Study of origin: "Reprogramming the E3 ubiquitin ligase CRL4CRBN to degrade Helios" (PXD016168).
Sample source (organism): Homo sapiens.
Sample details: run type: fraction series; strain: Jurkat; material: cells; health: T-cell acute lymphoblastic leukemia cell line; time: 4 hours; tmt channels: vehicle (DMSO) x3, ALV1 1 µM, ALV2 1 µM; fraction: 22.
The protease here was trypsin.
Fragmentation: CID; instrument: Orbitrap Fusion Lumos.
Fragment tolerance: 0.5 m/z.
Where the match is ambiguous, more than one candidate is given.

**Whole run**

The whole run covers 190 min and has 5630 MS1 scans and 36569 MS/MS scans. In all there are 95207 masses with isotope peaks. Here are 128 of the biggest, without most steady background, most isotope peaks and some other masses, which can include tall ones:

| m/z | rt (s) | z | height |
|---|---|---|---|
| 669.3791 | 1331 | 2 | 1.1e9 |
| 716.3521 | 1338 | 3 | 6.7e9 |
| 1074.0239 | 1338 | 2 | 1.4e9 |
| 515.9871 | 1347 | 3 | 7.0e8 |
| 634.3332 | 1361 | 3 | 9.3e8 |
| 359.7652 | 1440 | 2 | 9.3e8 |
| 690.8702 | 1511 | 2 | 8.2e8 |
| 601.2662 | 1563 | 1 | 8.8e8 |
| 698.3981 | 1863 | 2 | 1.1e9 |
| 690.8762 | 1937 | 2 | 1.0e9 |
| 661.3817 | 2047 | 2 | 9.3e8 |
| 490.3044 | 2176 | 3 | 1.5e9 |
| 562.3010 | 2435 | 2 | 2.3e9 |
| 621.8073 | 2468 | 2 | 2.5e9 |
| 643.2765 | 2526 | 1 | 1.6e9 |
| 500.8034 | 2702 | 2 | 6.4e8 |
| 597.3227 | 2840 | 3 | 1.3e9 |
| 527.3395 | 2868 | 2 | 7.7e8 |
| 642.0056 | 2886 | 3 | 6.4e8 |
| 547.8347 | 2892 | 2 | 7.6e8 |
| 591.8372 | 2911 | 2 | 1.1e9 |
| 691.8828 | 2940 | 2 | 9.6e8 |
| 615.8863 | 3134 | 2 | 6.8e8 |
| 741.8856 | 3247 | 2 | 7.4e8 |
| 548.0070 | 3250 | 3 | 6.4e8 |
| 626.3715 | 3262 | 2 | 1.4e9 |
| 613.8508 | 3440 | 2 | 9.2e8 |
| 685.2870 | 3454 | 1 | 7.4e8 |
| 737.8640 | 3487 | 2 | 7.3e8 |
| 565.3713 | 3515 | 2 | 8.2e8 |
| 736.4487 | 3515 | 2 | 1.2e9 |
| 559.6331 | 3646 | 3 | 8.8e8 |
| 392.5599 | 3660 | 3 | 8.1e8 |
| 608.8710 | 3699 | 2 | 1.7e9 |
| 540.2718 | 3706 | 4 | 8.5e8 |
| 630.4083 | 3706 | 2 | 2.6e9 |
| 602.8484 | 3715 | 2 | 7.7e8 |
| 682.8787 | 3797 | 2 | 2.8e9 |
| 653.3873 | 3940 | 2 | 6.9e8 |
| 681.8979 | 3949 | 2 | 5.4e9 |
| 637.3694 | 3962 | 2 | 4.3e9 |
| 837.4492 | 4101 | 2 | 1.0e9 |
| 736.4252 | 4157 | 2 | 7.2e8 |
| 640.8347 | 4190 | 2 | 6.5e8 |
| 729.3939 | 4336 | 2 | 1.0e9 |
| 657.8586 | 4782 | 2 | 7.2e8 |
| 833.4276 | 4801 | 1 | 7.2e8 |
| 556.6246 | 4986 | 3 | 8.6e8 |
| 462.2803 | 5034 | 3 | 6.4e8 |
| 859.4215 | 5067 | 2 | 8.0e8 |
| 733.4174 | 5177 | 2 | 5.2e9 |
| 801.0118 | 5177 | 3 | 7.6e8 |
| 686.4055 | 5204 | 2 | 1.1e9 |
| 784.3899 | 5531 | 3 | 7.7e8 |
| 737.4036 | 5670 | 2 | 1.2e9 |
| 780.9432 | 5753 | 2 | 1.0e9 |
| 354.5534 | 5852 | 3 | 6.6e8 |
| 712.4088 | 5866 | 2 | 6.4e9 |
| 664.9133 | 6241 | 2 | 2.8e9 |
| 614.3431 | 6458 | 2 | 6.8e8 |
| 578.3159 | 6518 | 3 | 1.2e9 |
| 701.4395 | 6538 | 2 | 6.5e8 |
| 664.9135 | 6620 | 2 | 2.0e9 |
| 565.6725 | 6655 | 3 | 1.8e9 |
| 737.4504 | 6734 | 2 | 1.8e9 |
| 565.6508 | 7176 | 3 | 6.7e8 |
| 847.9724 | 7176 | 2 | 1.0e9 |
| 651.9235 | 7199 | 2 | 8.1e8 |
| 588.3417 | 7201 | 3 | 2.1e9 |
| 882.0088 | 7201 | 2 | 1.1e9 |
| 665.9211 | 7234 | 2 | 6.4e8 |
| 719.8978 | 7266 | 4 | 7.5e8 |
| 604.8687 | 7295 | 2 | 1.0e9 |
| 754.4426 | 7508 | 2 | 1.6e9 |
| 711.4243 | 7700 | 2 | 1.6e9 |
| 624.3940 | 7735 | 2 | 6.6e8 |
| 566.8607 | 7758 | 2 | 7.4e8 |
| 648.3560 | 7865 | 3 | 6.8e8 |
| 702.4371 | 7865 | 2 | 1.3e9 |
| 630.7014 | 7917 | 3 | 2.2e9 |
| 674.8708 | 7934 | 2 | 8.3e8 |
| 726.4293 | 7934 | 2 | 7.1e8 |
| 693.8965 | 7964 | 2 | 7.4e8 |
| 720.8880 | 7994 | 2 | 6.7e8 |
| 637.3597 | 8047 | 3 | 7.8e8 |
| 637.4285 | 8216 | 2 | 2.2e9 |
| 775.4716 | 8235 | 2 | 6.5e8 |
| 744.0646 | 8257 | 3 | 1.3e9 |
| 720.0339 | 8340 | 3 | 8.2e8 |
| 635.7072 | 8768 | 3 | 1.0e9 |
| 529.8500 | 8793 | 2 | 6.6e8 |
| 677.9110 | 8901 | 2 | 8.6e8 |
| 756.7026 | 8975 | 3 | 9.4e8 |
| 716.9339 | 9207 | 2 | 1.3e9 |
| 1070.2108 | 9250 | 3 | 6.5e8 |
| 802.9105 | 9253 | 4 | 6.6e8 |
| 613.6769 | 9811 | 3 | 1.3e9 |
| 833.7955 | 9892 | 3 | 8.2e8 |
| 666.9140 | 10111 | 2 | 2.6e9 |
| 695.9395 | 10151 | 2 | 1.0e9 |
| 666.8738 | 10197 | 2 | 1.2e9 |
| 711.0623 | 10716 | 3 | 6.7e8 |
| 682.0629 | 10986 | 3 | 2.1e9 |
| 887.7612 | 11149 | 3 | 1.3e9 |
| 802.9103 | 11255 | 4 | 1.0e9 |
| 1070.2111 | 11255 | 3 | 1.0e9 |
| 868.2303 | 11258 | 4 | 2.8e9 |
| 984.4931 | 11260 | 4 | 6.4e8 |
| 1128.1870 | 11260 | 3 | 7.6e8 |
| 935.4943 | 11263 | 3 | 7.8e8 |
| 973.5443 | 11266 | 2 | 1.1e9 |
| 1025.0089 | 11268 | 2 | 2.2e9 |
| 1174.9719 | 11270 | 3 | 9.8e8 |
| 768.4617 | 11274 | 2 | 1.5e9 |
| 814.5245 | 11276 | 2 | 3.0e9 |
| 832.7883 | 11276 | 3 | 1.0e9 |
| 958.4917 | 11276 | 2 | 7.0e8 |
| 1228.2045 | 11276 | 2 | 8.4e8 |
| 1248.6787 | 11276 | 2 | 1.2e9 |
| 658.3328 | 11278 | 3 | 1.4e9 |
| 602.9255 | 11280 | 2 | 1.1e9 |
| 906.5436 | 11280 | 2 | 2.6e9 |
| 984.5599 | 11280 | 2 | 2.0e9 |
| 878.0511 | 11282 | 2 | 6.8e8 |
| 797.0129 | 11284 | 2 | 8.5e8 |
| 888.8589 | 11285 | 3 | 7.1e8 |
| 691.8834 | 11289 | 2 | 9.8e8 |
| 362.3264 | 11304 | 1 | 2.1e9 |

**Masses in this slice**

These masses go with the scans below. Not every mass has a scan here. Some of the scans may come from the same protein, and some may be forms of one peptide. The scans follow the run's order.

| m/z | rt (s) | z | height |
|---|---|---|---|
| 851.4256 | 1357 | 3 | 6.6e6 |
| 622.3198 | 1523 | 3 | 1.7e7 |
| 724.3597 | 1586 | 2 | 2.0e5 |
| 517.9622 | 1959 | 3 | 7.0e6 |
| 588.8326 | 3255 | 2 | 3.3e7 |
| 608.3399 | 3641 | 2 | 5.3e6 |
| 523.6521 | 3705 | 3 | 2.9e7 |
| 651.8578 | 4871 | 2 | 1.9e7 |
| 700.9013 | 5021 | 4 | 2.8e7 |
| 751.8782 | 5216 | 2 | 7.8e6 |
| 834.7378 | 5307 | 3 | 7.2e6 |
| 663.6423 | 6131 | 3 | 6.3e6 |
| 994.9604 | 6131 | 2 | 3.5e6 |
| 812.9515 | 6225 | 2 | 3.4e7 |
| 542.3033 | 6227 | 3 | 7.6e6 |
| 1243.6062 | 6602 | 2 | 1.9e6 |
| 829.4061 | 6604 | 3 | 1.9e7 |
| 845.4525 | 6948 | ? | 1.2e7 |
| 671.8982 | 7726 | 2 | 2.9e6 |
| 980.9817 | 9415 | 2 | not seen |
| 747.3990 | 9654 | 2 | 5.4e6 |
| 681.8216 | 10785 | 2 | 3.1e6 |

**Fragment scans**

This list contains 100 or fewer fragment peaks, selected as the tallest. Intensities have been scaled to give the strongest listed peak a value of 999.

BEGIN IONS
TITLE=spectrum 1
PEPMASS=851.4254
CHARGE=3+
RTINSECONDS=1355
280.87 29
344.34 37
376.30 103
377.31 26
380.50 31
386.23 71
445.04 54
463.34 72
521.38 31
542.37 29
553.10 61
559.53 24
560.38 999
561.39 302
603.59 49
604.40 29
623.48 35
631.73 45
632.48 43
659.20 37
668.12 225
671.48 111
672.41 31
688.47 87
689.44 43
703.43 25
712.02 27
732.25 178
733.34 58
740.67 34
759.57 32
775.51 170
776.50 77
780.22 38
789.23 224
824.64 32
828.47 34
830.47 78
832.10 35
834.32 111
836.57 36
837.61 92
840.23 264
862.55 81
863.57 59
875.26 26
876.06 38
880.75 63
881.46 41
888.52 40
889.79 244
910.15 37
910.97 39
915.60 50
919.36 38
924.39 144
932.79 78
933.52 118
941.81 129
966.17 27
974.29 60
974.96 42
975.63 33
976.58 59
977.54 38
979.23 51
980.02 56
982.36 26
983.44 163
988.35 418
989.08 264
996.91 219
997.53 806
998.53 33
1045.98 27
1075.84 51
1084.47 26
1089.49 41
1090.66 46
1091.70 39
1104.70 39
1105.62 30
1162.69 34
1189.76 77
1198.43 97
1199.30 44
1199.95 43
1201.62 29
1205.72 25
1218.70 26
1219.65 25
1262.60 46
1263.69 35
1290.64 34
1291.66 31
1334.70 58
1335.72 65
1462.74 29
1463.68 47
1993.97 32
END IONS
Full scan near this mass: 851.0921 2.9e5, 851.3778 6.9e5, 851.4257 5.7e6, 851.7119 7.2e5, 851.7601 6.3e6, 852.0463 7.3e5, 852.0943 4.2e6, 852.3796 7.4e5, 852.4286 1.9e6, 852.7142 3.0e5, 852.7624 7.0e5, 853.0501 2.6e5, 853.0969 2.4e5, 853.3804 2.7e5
Fragment assignments:
mz,ion
376.30,y(1)
463.34,y(2)
560.38,y(3)
280.87,y(3)++
688.47,y(4)
775.51,y(5)
862.55,y(6)
976.58,y(7)
1090.66,y(8)
1218.70,y(9)
386.23,b(1)
759.57,b(4)
888.52,b(5)
975.63,b(6)
1104.70,b(7)
1205.72,b(8)
1334.70,b(9)
668.12,b(9)++
1462.74,b(10)
732.25,b(10)++
889.79,b(13)++
996.91,b(15)++
542.37,y(3)-H2O
671.48,y(4)-NH3
1201.62,y(9)-NH3
789.23,b(11)++ or y(12)++
924.39,b(14)-H2O++ or b(14)-NH3++
988.35,b(15)-H2O++ or b(15)-NH3++
377.31,y(1) iso1
561.39,y(3) iso1
672.41,y(4)-NH3 iso1
689.44,y(4) iso1
776.50,y(5) iso1
977.54,y(7) iso1
1091.70,y(8) iso1
1105.62,b(7) iso1
1219.65,y(9) iso1
Assignment: [+229.1629]-RPFEESETEQNNSSQPSK[+229.1629] 99%

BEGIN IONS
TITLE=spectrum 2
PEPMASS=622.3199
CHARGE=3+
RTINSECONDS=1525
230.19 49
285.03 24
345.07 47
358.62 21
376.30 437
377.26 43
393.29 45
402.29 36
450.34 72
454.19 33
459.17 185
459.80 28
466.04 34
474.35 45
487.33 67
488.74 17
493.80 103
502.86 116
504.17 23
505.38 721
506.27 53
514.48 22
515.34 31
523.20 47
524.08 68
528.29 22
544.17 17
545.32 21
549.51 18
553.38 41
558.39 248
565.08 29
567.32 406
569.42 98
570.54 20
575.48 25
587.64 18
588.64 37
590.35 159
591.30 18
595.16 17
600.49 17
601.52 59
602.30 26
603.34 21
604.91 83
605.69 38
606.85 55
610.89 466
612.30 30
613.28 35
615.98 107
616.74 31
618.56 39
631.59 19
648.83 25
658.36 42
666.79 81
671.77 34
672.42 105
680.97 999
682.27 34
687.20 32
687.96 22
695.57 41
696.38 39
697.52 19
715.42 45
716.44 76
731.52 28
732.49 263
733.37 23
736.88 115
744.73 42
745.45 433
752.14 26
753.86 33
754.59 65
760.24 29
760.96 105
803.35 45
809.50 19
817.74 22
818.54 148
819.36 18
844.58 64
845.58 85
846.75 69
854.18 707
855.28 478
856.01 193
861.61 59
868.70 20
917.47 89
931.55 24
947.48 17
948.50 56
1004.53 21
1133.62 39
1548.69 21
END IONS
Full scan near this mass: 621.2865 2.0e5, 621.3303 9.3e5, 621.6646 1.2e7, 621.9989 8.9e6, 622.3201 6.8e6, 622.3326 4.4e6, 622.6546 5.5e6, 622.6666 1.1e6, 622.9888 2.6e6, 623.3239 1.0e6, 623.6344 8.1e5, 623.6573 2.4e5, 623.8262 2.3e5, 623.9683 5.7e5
Fragment assignments:
mz,ion
376.30,y(1)
505.38,y(2)
618.56,y(3)
732.49,y(4)
861.61,y(5)
948.50,y(6)
575.48,y(8)++
648.83,y(9)++
1548.69,y(11)
569.42,b(3)
716.44,b(4)
803.35,b(5)
402.29,b(5)++
917.47,b(6)
459.17,b(6)++
1004.53,b(7)
502.86,b(7)++
1133.62,b(8)
567.32,b(8)++
680.97,b(10)++
745.45,b(11)++
487.33,y(2)-H2O
715.42,y(4)-NH3
931.55,y(6)-NH3
493.80,b(7)-H2O++
558.39,b(8)-H2O++
377.26,y(1) iso1
506.27,y(2) iso1
570.54,b(3) iso1
733.37,y(4) iso1
Assignment: [+229.1629]-SHDFSNSENLEK[+229.1629] 99%

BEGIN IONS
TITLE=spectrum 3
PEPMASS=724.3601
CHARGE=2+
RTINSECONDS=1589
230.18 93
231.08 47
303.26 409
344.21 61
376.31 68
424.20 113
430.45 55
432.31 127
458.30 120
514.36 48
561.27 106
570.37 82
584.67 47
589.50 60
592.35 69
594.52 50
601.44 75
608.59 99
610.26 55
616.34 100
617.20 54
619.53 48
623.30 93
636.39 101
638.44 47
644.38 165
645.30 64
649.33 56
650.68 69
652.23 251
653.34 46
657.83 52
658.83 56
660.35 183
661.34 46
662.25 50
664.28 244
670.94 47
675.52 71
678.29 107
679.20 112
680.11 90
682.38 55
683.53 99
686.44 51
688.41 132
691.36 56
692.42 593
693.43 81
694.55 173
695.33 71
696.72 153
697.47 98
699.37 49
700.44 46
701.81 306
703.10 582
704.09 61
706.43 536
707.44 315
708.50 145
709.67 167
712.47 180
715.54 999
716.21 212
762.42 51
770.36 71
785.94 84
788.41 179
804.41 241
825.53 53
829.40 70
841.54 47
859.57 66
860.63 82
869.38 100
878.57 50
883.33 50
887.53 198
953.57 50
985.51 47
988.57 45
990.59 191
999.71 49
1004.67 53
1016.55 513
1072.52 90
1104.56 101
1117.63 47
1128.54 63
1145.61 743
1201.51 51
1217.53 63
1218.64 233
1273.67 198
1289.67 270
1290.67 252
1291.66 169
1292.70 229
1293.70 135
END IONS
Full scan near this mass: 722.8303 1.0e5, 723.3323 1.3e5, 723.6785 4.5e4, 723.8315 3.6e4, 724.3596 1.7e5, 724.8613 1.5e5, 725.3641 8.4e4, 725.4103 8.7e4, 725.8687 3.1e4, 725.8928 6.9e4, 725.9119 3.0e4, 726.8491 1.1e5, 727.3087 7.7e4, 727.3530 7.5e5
Fragment assignments:
mz,ion
303.26,y(2)
432.31,y(3)
561.27,y(4)
660.35,y(5)
804.41,y(7)
990.59,y(8)
1104.56,y(9)
344.21,b(1)
458.30,b(2)
644.38,b(3)
788.41,b(5)
887.53,b(6)
1016.55,b(7)
1145.61,b(8)
1273.67,b(9)
770.36,b(5)-H2O
1128.54,b(8)-NH3
430.45,a(2)
616.34,a(3)
859.57,a(6)
988.57,a(7)
1117.63,a(8)
715.54,p-H2O++
645.30,b(3) iso1
661.34,y(5) iso1
Assignment: [+229.1629]-NNWGSVEEQR 99%

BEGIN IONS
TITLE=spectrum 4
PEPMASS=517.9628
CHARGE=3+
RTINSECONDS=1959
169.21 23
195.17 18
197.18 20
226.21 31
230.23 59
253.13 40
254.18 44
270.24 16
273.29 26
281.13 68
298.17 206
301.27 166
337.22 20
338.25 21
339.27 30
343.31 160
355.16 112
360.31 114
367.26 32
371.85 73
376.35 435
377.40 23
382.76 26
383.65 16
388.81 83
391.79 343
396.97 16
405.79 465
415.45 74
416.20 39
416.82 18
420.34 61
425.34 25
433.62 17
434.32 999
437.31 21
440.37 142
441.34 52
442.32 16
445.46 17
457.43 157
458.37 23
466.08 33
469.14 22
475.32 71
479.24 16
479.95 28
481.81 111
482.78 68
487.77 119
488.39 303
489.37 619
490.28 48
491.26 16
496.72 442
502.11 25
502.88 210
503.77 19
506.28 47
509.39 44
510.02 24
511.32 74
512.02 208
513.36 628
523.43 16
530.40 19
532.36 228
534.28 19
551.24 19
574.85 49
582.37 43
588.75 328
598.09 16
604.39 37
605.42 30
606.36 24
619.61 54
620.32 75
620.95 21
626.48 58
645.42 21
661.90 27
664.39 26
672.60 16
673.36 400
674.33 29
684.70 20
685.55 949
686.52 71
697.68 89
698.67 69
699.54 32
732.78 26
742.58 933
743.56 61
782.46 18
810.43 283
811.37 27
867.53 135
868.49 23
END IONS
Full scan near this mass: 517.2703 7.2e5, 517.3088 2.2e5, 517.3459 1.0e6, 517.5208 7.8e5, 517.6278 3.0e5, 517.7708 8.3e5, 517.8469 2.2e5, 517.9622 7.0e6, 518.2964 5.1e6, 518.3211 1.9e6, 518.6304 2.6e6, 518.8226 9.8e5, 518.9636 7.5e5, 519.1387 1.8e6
Fragment assignments:
mz,ion
376.35,y(1)
489.37,y(2)
685.55,y(4)
343.31,y(4)++
742.58,y(5)
371.85,y(5)++
440.37,y(6)++
626.48,y(9)++
301.27,b(1)
513.36,b(3)
673.36,b(4)
810.43,b(5)
405.79,b(5)++
867.53,b(6)
434.32,b(6)++
532.36,b(8)++
588.75,b(9)++
273.29,a(1)
377.40,y(1) iso1
490.28,y(2) iso1
674.33,b(4) iso1
686.52,y(4) iso1
743.56,y(5) iso1
811.37,b(5) iso1
868.49,b(6) iso1
Assignment: [+229.1629]-APDC[+57.0215]HGPVLK[+229.1629] 99%

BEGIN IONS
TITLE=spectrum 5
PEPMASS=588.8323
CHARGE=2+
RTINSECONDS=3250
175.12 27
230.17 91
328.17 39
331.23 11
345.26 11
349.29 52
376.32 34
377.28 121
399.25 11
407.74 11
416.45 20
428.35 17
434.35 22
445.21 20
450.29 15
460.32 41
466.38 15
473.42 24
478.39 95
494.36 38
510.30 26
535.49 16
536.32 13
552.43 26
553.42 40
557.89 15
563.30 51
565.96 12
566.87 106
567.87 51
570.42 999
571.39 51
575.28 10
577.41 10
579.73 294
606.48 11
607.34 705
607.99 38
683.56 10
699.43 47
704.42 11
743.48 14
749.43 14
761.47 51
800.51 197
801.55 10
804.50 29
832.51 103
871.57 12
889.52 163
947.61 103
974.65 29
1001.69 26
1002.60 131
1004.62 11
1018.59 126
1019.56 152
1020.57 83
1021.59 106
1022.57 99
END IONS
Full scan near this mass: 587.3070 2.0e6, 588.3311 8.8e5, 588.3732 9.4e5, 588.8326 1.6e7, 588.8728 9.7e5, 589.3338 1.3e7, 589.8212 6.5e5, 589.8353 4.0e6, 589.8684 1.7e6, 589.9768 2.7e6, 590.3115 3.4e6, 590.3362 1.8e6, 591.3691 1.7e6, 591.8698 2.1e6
Fragment assignments:
mz,ion
175.12,y(1)
345.26,y(3)
473.42,y(5)
570.42,y(6)
699.43,y(7)
800.51,y(8)
377.28,b(1)
478.39,b(2)
607.34,b(3)
704.42,b(4)
761.47,b(5)
832.51,b(6)
889.52,b(7)
1002.60,b(8)
328.17,y(3)-NH3
552.43,y(6)-H2O
553.42,y(6)-NH3
460.32,b(2)-H2O
349.29,a(1)
804.50,a(6)
974.65,a(8)
579.73,p-H2O++
571.39,y(6) iso1
801.55,y(8) iso1
Assignment: [+229.1629]-FTEPGAGLR 99%

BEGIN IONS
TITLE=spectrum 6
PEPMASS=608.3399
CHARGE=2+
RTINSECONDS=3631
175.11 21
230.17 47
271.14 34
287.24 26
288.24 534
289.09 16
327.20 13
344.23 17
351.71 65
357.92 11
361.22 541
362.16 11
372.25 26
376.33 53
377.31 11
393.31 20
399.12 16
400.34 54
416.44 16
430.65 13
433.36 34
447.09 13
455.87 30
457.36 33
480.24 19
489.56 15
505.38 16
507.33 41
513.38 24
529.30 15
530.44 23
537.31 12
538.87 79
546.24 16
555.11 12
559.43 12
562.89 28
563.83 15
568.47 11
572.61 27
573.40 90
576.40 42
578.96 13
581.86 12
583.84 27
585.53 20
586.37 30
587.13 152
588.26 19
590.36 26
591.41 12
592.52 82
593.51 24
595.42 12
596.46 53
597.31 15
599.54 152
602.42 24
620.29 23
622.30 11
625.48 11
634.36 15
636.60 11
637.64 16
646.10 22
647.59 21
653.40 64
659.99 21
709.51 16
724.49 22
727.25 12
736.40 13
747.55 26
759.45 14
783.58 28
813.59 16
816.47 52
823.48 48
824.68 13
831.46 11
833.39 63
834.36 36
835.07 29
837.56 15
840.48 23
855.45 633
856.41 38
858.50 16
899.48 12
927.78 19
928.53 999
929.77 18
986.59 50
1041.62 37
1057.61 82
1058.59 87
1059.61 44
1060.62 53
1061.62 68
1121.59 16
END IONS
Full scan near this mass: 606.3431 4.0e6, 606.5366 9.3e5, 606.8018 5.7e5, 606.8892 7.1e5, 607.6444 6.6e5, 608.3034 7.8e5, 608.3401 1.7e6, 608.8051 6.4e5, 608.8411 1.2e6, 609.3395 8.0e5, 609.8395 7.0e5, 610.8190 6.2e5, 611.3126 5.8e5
Fragment assignments:
mz,ion
175.11,y(1)
288.24,y(2)
816.47,y(7)
287.24,b(1)
400.34,b(2)
457.36,b(3)
653.40,b(5)
928.53,b(7)
1041.62,b(8)
271.14,y(2)-NH3
372.25,a(2)
599.54,p-H2O++
Assignment: [+229.1629]-GIGPVC[+57.0215]DLR 99%

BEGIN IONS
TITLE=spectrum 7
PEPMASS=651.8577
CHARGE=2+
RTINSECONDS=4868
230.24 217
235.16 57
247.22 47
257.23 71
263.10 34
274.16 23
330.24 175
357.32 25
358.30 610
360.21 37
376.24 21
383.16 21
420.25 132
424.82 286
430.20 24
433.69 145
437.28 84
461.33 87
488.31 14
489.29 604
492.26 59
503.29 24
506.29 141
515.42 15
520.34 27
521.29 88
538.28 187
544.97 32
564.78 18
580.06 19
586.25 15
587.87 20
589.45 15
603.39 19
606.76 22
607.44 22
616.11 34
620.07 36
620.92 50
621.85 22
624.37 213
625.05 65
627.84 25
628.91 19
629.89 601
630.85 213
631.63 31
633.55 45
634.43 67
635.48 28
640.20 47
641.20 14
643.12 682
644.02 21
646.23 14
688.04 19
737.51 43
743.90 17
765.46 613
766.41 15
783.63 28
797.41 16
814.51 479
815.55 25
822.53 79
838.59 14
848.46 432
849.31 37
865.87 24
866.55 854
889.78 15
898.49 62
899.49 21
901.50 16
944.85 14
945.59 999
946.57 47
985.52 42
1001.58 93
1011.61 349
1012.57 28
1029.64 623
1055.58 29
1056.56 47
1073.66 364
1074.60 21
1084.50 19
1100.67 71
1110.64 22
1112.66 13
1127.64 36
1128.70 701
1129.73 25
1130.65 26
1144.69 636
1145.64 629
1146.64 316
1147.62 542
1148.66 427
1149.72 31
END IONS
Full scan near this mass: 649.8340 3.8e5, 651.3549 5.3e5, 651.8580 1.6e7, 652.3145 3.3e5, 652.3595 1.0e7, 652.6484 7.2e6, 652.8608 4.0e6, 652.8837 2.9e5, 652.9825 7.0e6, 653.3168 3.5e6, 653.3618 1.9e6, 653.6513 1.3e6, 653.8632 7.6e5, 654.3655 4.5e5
Fragment assignments:
mz,ion
274.16,y(2)
437.28,y(3)
538.28,y(4)
814.51,y(6)
945.59,y(7)
358.30,b(1)
489.29,b(2)
765.46,b(4)
866.55,b(5)
1029.64,b(6)
1128.70,b(7)
257.23,y(2)-NH3
420.25,y(3)-NH3
520.34,y(4)-H2O
521.29,y(4)-NH3
1011.61,b(6)-H2O
1110.64,b(7)-H2O
330.24,a(1)
461.33,a(2)
624.37,a(3)
737.51,a(4)
1001.58,a(6)
1100.67,a(7)
643.12,p-H2O++
766.41,b(4) iso1
815.55,y(6) iso1
946.57,y(7) iso1
1129.73,b(7) iso1
Assignment: [+229.1629]-QMYITYVR 99%

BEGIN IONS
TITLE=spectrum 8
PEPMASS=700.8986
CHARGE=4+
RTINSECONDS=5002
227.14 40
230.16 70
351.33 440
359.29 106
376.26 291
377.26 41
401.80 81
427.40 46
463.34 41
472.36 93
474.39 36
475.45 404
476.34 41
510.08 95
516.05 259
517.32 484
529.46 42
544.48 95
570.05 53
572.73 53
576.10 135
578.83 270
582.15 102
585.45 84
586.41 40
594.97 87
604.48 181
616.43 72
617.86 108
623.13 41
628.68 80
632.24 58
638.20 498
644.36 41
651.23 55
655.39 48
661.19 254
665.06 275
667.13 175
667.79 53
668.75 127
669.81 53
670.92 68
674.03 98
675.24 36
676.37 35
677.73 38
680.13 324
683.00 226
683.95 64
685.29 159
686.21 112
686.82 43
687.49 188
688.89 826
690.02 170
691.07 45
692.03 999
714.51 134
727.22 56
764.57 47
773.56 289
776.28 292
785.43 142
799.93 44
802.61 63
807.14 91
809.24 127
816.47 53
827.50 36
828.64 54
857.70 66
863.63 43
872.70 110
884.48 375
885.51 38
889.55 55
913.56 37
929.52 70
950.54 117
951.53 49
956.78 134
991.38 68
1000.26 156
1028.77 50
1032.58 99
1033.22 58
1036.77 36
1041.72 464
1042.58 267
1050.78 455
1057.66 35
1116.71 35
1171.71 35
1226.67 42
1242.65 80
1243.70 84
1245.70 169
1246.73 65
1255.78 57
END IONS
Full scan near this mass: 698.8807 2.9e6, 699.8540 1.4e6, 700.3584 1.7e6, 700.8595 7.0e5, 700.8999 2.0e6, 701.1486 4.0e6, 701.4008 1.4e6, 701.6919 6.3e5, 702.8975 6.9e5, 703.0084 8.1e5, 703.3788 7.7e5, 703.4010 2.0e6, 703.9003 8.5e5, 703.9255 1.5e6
Fragment assignments:
mz,ion
376.26,y(1)
475.45,y(2)
604.48,y(3)
351.33,y(4)++
802.61,y(5)
401.80,y(5)++
889.55,y(6)
1057.66,y(8)
1255.78,y(10)
807.14,y(11)++
857.70,y(12)++
617.86,y(13)+++
950.54,b(6)
544.48,b(7)++
594.97,b(8)++
773.56,b(9)++
872.70,b(11)++
956.78,b(13)++
638.20,b(13)+++
1000.26,b(14)++
1050.78,b(15)++
359.29,y(1)-NH3
785.43,y(5)-NH3
1041.72,b(15)-H2O++
377.26,y(1) iso1
476.34,y(2) iso1
951.53,b(6) iso1
Assignment: [+229.1629]-DIYTIDHTK[+229.1629]PTPASTPEVK[+229.1629] 99%

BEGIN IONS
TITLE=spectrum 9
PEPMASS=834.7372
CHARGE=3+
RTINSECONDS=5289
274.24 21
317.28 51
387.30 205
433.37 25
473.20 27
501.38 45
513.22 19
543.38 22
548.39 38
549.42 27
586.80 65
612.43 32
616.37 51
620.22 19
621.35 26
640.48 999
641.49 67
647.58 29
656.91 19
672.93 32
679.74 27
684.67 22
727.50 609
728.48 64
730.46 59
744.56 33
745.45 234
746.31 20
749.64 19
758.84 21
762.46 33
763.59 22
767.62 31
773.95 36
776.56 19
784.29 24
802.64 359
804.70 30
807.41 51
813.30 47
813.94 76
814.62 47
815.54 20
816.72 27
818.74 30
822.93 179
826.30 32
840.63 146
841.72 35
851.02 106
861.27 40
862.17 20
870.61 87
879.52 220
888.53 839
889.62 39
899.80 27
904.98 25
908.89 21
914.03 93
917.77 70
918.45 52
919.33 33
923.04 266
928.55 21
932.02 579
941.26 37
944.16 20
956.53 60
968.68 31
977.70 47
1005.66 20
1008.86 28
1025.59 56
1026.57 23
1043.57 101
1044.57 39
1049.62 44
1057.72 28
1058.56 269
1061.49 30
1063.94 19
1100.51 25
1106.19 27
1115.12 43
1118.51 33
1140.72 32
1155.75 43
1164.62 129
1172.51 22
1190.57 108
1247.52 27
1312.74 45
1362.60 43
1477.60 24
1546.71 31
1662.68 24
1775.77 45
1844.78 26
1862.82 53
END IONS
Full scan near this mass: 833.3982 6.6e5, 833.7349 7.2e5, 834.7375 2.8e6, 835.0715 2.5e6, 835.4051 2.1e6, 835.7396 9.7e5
Fragment assignments:
mz,ion
274.24,y(2)
387.30,y(3)
543.38,y(5)
640.48,y(6)
727.50,y(7)
840.63,y(8)
968.68,y(9)
1140.72,y(11)
1312.74,y(13)
773.95,y(15)++
802.64,y(16)++
851.02,y(17)++
944.16,y(19)++
317.28,b(1)
501.38,b(3)
616.37,b(4)
745.45,b(5)
956.53,b(8)
1043.57,b(9)
1190.57,b(10)
1247.52,b(11)
1362.60,b(12)
1477.60,b(13)
1662.68,b(15)
1775.77,b(16)
888.53,b(16)++
1862.82,b(17)
932.02,b(17)++
1058.56,b(20)++
1115.12,b(21)++
1164.62,b(22)++
870.61,y(18)-H2O++
822.93,b(15)-H2O++
923.04,b(17)-H2O++
928.55,a(8)
879.52,y(18)++ or b(16)-H2O++
641.49,y(6) iso1
728.48,y(7) iso1
746.31,b(5) iso1
841.72,y(8) iso1
1044.57,b(9) iso1
Assignment: [+229.1629]-SPSDEGPGSM[+15.9949]GDDGQLSPGVLVR 99%

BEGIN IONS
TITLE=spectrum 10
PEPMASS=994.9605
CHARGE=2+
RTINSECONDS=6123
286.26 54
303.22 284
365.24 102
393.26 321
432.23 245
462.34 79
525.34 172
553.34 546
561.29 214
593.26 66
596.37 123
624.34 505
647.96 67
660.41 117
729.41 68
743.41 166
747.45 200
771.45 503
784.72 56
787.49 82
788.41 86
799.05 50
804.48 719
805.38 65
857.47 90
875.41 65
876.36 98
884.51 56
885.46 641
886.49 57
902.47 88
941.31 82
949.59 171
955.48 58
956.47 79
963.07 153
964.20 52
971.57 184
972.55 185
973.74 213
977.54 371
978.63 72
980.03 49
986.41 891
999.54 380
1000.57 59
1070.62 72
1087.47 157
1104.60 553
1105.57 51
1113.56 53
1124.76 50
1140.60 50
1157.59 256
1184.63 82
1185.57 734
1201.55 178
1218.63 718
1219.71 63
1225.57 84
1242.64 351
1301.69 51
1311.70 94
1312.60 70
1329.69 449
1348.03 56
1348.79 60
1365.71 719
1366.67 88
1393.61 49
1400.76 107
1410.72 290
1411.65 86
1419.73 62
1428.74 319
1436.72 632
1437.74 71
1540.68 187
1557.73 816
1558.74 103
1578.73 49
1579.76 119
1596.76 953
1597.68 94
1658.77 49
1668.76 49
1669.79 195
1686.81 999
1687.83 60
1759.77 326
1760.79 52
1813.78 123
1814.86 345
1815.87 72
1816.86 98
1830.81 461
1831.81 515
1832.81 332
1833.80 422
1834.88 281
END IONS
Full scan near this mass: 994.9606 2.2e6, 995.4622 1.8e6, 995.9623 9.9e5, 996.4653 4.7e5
Relative to scan 3, the neutral mass is about 541.20 Da heavier. Recurring here: that scan's y(2), y(3), y(4), y(5), y(7) and y(9). Moved by the same mass: scan 3's b(1) to 885.46 (b(5) here), b(2) to 999.54 (b(6) here), b(3) to 1185.57 (b(7) here), b(5) to 1329.69 (b(9) here), b(6) to 1428.74 (b(10) here).
Fragment assignments:
mz,ion
303.22,y(2)
432.23,y(3)
561.29,y(4)
660.41,y(5)
747.45,y(6)
804.48,y(7)
1104.60,y(9)
1218.63,y(10)
1365.71,y(11)
1436.72,y(12)
1596.76,y(13)
799.05,y(13)++
393.26,b(1)
553.34,b(2)
624.34,b(3)
771.45,b(4)
885.46,b(5)
999.54,b(6)
1185.57,b(7)
1242.64,b(8)
1329.69,b(9)
1428.74,b(10)
1557.73,b(11)
1686.81,b(12)
1814.86,b(13)
286.26,y(2)-NH3
729.41,y(6)-H2O
787.49,y(7)-NH3
972.55,y(8)-H2O
1087.47,y(9)-NH3
1201.55,y(10)-NH3
1348.79,y(11)-NH3
1419.73,y(12)-NH3
1578.73,y(13)-H2O
1579.76,y(13)-NH3
1225.57,b(8)-NH3
1311.70,b(9)-H2O
1410.72,b(10)-H2O
1540.68,b(11)-NH3
1668.76,b(12)-H2O
1669.79,b(12)-NH3
365.24,a(1)
525.34,a(2)
596.37,a(3)
743.41,a(4)
857.47,a(5)
971.57,a(6)
1157.59,a(7)
1301.69,a(9)
1400.76,a(10)
1658.77,a(12)
986.41,p-H2O++
805.38,y(7) iso1
886.49,b(5) iso1
1000.57,b(6) iso1
1105.57,y(9) iso1
1219.71,y(10) iso1
1366.67,y(11) iso1
1411.65,b(10)-H2O iso1
1437.74,y(12) iso1
1558.74,b(11) iso1
1597.68,y(13) iso1
1687.83,b(12) iso1
1815.87,b(13) iso1
Assignment: [+229.1629]-YC[+57.0215]AFNNWGSVEEQR 99%

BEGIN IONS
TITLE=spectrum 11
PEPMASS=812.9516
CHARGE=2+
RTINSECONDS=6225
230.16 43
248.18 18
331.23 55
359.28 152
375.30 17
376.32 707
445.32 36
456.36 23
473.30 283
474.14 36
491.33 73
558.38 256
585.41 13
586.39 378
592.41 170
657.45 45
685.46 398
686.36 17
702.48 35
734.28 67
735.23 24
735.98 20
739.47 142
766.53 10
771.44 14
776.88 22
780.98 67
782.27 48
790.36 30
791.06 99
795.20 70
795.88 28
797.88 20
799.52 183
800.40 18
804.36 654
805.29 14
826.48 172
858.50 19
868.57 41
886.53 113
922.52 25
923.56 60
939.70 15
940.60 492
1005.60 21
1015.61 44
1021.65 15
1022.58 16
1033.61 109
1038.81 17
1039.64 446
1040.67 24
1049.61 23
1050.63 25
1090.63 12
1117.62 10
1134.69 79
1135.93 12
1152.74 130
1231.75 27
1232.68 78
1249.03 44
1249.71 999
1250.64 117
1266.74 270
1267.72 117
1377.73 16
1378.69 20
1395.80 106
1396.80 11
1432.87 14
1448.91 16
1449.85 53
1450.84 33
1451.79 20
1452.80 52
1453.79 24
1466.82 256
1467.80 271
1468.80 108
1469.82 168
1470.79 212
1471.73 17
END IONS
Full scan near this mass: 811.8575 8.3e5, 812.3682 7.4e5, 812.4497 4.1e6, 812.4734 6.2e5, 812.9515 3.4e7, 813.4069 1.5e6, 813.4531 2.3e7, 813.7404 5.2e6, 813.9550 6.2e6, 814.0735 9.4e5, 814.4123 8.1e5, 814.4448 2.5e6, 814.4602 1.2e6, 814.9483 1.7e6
Fragment assignments:
mz,ion
376.32,y(1)
491.33,y(2)
592.41,y(3)
739.47,y(4)
826.48,y(5)
940.60,y(6)
1039.64,y(7)
1152.74,y(8)
1266.74,y(9)
359.28,b(1)
473.30,b(2)
586.39,b(3)
685.46,b(4)
799.52,b(5)
886.53,b(6)
1033.61,b(7)
1249.71,b(9)
922.52,y(6)-H2O
923.56,y(6)-NH3
1021.65,y(7)-H2O
456.36,b(2)-NH3
868.57,b(6)-H2O
1015.61,b(7)-H2O
1231.75,b(9)-H2O
1232.68,b(9)-NH3
331.23,a(1)
445.32,a(2)
558.38,a(3)
657.45,a(4)
1005.60,a(7)
804.36,p-H2O++
474.14,b(2) iso1
686.36,b(4) iso1
800.40,b(5) iso1
1040.67,y(7) iso1
1250.64,b(9) iso1
1267.72,y(9) iso1
Assignment: [+229.1629]-ENIVNSFTDK[+229.1629] 99%

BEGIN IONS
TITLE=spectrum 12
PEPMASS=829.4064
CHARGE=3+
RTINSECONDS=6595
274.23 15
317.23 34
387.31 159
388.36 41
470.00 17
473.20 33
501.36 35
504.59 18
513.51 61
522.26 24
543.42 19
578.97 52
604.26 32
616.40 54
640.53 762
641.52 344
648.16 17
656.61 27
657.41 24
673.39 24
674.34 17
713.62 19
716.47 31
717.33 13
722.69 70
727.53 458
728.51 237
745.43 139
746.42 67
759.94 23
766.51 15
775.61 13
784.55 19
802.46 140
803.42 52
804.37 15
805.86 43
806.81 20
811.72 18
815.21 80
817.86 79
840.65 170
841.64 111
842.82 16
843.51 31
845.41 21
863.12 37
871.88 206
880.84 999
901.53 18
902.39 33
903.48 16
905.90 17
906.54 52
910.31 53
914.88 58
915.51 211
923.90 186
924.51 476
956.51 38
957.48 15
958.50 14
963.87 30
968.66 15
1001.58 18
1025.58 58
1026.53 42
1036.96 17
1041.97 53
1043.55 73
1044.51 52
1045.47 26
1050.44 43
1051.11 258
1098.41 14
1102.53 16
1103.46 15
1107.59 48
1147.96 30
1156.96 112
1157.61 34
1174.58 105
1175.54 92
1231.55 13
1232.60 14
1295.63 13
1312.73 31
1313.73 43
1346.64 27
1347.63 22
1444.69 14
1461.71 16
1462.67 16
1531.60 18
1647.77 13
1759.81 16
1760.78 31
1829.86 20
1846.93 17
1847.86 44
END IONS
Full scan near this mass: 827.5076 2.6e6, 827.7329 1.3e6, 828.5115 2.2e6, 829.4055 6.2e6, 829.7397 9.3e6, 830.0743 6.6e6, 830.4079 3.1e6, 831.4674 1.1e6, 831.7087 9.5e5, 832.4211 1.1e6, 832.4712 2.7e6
Compared with scan 9, the neutral mass is about 15.99 Da lighter. The peaks in common include that scan's b(5), b(8), b(9), y(3), y(6), y(7), y(8) and y(13). Shifted by that mass, divided by the ion's charge: scan 9's b(10) to 1174.58, b(12) to 1346.64, b(13) to 1461.71, b(16) to 1759.81, b(16)++ to 880.84.
Fragment assignments:
mz,ion
387.31,y(3)
640.53,y(6)
727.53,y(7)
840.65,y(8)
513.51,y(10)++
1312.73,y(13)
317.23,b(1)
501.36,b(3)
616.40,b(4)
745.43,b(5)
802.46,b(6)
956.51,b(8)
1043.55,b(9)
1174.58,b(10)
1346.64,b(12)
1461.71,b(13)
759.94,b(14)++
1759.81,b(16)
880.84,b(16)++
923.90,b(17)++
1050.44,b(20)++
1156.96,b(22)++
815.21,b(15)-H2O++
1829.86,b(17)-NH3
388.36,y(3) iso1
641.52,y(6) iso1
728.51,y(7) iso1
746.42,b(5) iso1
803.42,b(6) iso1
841.64,y(8) iso1
957.48,b(8) iso1
1044.51,b(9) iso1
1175.54,b(10) iso1
1347.63,b(12) iso1
1462.67,b(13) iso1
Assignment: [+229.1629]-SPSDEGPGSMGDDGQLSPGVLVR 99%

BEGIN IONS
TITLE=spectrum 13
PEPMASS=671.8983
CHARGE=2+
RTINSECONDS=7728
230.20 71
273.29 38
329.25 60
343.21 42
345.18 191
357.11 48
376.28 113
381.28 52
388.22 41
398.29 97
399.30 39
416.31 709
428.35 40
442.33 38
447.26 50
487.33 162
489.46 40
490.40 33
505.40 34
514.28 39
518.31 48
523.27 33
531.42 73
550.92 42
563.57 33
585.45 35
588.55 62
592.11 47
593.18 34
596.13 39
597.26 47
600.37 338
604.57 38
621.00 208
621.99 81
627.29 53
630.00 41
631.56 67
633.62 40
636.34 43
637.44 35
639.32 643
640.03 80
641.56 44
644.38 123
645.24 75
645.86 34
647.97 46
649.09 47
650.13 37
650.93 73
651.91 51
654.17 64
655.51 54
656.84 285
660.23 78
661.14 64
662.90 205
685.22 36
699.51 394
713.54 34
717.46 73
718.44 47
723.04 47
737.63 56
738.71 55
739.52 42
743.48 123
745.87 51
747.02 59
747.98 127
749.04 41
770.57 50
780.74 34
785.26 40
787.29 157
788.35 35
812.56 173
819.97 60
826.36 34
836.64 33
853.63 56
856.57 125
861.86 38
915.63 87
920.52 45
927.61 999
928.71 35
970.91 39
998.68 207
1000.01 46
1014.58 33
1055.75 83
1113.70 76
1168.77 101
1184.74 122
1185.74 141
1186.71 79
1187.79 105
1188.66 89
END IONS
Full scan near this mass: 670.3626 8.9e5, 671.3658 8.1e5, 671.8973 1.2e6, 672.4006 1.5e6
Fragment assignments:
mz,ion
531.42,y(4)
644.38,y(5)
743.48,y(6)
856.57,y(7)
927.61,y(8)
998.68,y(9)
345.18,b(1)
487.33,b(3)
600.37,b(4)
699.51,b(5)
812.56,b(6)
1055.75,b(8)
1168.77,b(9)
514.28,y(4)-NH3
388.22,a(2)
398.29,b(2)-H2O or y(3)-H2O
416.31,y(3) or b(2)
662.90,p-H2O++
928.71,y(8) iso1
Assignment: [+229.1629]-DAALVLDQLR 99%

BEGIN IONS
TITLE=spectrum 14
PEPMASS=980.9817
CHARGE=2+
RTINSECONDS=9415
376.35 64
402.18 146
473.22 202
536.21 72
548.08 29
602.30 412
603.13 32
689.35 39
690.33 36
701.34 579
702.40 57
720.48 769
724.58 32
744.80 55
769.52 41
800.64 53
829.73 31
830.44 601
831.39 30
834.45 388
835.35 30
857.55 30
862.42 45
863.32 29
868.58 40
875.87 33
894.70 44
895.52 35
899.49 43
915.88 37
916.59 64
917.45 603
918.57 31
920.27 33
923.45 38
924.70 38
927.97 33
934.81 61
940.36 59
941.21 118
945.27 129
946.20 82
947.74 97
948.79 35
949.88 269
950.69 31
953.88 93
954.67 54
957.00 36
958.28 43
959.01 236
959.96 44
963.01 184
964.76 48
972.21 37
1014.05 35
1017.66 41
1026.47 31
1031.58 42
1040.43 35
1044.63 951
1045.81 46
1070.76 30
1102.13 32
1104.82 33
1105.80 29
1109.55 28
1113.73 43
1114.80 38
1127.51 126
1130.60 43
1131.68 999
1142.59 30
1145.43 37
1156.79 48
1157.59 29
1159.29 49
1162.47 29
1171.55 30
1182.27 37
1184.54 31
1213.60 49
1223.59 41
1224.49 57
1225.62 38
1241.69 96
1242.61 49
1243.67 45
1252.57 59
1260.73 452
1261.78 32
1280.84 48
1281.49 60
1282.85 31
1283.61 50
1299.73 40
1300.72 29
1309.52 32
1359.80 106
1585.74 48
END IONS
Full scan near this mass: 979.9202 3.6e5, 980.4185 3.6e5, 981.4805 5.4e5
Fragment assignments:
mz,ion
376.35,y(1)
720.48,y(4)
834.45,y(5)
947.74,y(6)
1044.63,y(7)
1131.68,y(8)
1260.73,y(9)
1359.80,y(10)
402.18,b(3)
473.22,b(4)
602.30,b(5)
701.34,b(6)
830.44,b(7)
917.45,b(8)
1127.51,b(10)
1241.69,b(11)
1585.74,b(14)
1113.73,y(8)-H2O
899.49,b(8)-H2O
1109.55,b(10)-H2O
1223.59,b(11)-H2O
1213.60,a(11)
603.13,b(5) iso1
831.39,b(7) iso1
835.35,y(5) iso1
918.57,b(8) iso1
948.79,y(6) iso1
1045.81,y(7) iso1
1114.80,y(8)-H2O iso1
1261.78,y(9) iso1
Assignment: [+42.0106]-MEVAEVESPLNPSC[+57.0215]K[+229.1629] 99%

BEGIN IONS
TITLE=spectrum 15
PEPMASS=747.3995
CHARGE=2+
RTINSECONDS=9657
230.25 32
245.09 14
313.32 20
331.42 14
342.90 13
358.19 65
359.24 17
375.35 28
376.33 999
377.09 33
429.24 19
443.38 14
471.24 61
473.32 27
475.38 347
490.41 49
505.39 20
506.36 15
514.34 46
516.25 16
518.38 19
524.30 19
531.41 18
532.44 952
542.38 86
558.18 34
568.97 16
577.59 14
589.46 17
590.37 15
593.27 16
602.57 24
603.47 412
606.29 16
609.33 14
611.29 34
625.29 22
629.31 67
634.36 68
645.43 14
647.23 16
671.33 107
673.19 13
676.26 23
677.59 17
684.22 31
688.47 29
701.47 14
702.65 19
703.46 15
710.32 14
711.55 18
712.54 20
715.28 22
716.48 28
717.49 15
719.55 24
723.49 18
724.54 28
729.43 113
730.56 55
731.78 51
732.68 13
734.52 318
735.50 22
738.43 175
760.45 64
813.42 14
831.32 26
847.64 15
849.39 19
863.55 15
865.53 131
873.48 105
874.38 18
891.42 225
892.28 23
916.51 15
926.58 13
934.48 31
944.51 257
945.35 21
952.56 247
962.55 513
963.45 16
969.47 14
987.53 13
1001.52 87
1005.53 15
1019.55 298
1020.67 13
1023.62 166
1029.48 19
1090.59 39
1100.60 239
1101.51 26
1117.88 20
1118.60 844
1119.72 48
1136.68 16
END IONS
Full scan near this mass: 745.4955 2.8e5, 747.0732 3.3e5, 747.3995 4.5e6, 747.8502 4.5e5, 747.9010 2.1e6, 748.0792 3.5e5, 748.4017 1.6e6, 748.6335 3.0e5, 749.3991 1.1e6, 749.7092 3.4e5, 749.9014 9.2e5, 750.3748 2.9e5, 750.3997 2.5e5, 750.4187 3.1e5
Fragment assignments:
mz,ion
376.33,y(1)
475.38,y(2)
532.44,y(3)
603.47,y(4)
734.52,y(5)
865.53,y(6)
952.56,y(7)
1023.62,y(8)
358.19,b(3)
471.24,b(4)
542.38,b(5)
629.31,b(6)
760.45,b(7)
891.42,b(8)
962.55,b(9)
1019.55,b(10)
1118.60,b(11)
716.48,y(5)-H2O
611.29,b(6)-H2O
873.48,b(8)-H2O
944.51,b(9)-H2O
1001.52,b(10)-H2O
1100.60,b(11)-H2O
1090.59,a(11)
738.43,p-H2O++
359.24,b(3) iso1
735.50,y(5) iso1
874.38,b(8)-H2O iso1
892.28,b(8) iso1
945.35,b(9)-H2O iso1
963.45,b(9) iso1
1020.67,b(10) iso1
1101.51,b(11)-H2O iso1
Assignment: DELLASMMAGVK[+229.1629] 99%

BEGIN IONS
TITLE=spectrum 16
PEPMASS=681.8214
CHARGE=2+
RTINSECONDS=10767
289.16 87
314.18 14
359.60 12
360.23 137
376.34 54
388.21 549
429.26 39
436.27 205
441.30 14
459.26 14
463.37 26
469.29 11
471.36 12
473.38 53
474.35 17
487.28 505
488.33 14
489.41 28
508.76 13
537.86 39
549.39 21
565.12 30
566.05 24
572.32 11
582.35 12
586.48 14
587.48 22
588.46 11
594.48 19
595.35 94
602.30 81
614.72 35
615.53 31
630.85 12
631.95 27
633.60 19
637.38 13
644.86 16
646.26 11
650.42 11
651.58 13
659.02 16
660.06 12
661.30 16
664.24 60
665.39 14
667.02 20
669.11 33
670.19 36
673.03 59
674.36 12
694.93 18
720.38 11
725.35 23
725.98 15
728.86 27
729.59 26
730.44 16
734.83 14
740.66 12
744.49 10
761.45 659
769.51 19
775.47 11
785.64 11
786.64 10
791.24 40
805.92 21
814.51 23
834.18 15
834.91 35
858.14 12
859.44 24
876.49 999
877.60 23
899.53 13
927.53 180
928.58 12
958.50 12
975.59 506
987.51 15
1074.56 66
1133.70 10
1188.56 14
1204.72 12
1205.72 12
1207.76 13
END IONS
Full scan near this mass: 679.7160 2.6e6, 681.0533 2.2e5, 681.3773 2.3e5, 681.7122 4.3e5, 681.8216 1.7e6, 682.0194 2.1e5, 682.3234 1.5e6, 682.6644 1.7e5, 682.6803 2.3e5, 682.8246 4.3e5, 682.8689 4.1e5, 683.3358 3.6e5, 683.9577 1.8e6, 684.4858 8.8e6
Fragment assignments:
mz,ion
436.27,y(3)
549.39,y(4)
761.45,y(6)
876.49,y(7)
975.59,y(8)
537.86,y(9)++
595.35,y(10)++
388.21,b(3)
487.28,b(4)
602.30,b(5)
814.51,b(7)
927.53,b(8)
859.44,y(7)-NH3
360.23,a(3)
289.16,b(2) or y(2)
673.03,p-H2O++
488.33,b(4) iso1
877.60,y(7) iso1
928.58,b(8) iso1
Assignment: [+42.0106]-MDVVDPDIFNR 99%

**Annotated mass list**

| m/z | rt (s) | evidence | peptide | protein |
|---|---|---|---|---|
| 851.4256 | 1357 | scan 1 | [+229.1629]-RPFEESETEQNNSSQPSK[+229.1629] | LRRC42 |
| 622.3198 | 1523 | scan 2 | [+229.1629]-SHDFSNSENLEK[+229.1629] | PARP12 |
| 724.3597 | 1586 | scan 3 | [+229.1629]-NNWGSVEEQR | GIMAP5 |
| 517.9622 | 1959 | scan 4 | [+229.1629]-APDC[+57.0215]HGPVLK[+229.1629] | LRRC42 |
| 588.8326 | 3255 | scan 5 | [+229.1629]-FTEPGAGLR | LRRC42 |
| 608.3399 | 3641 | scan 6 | [+229.1629]-GIGPVC[+57.0215]DLR | SEC23IP |
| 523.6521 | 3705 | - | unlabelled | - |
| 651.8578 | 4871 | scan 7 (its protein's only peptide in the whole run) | [+229.1629]-QMYITYVR | NOC2L (rests on one peptide) |
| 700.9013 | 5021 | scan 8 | [+229.1629]-DIYTIDHTK[+229.1629]PTPASTPEVK[+229.1629] | KDM4C |
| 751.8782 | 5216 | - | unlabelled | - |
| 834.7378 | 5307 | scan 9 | [+229.1629]-SPSDEGPGSM[+15.9949]GDDGQLSPGVLVR | MAP4K1 |
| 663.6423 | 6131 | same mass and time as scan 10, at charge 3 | [+229.1629]-YC[+57.0215]AFNNWGSVEEQR | GIMAP5 |
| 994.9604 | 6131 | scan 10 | [+229.1629]-YC[+57.0215]AFNNWGSVEEQR | GIMAP5 |
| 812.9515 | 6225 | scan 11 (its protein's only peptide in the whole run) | [+229.1629]-ENIVNSFTDK[+229.1629] | MASTL (rests on one peptide) |
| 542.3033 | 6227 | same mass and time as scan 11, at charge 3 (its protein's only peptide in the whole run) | [+229.1629]-ENIVNSFTDK[+229.1629] | MASTL (rests on one peptide) |
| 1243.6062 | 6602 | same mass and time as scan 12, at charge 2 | [+229.1629]-SPSDEGPGSMGDDGQLSPGVLVR | MAP4K1 |
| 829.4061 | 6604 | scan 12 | [+229.1629]-SPSDEGPGSMGDDGQLSPGVLVR | MAP4K1 |
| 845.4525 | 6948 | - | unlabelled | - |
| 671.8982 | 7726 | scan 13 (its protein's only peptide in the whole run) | [+229.1629]-DAALVLDQLR | ANKS3 (rests on one peptide) |
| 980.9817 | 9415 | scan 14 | [+42.0106]-MEVAEVESPLNPSC[+57.0215]K[+229.1629] | KDM4C |
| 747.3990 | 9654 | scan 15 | DELLASMMAGVK[+229.1629] | TELO2 |
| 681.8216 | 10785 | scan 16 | [+42.0106]-MDVVDPDIFNR | MAP4K1 |

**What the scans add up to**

- Scans 1, 4 and 5: 3 peptides of Leucine-rich repeat-containing protein 42 (LRRC42, Q9Y546). These scans cover residues 128-136, 370-379 and 394-411 of its 428 residues.
- Scans 3 and 10: 2 peptides of GTPase IMAP family member 5 (GIMAP5, Q96F15). These scans cover residues 184-197 of its 307 residues.
- Scans 8 and 14: 2 peptides of Lysine-specific demethylase 4C (KDM4C, Q9H3R0). These scans cover residues 1-15 and 339-357 of its 1056 residues.
- Scans 9, 12 and 16: 2 peptides of Mitogen-activated protein kinase kinase kinase kinase 1 (MAP4K1, Q92918). These scans cover residues 1-11 and 405-427 of its 833 residues.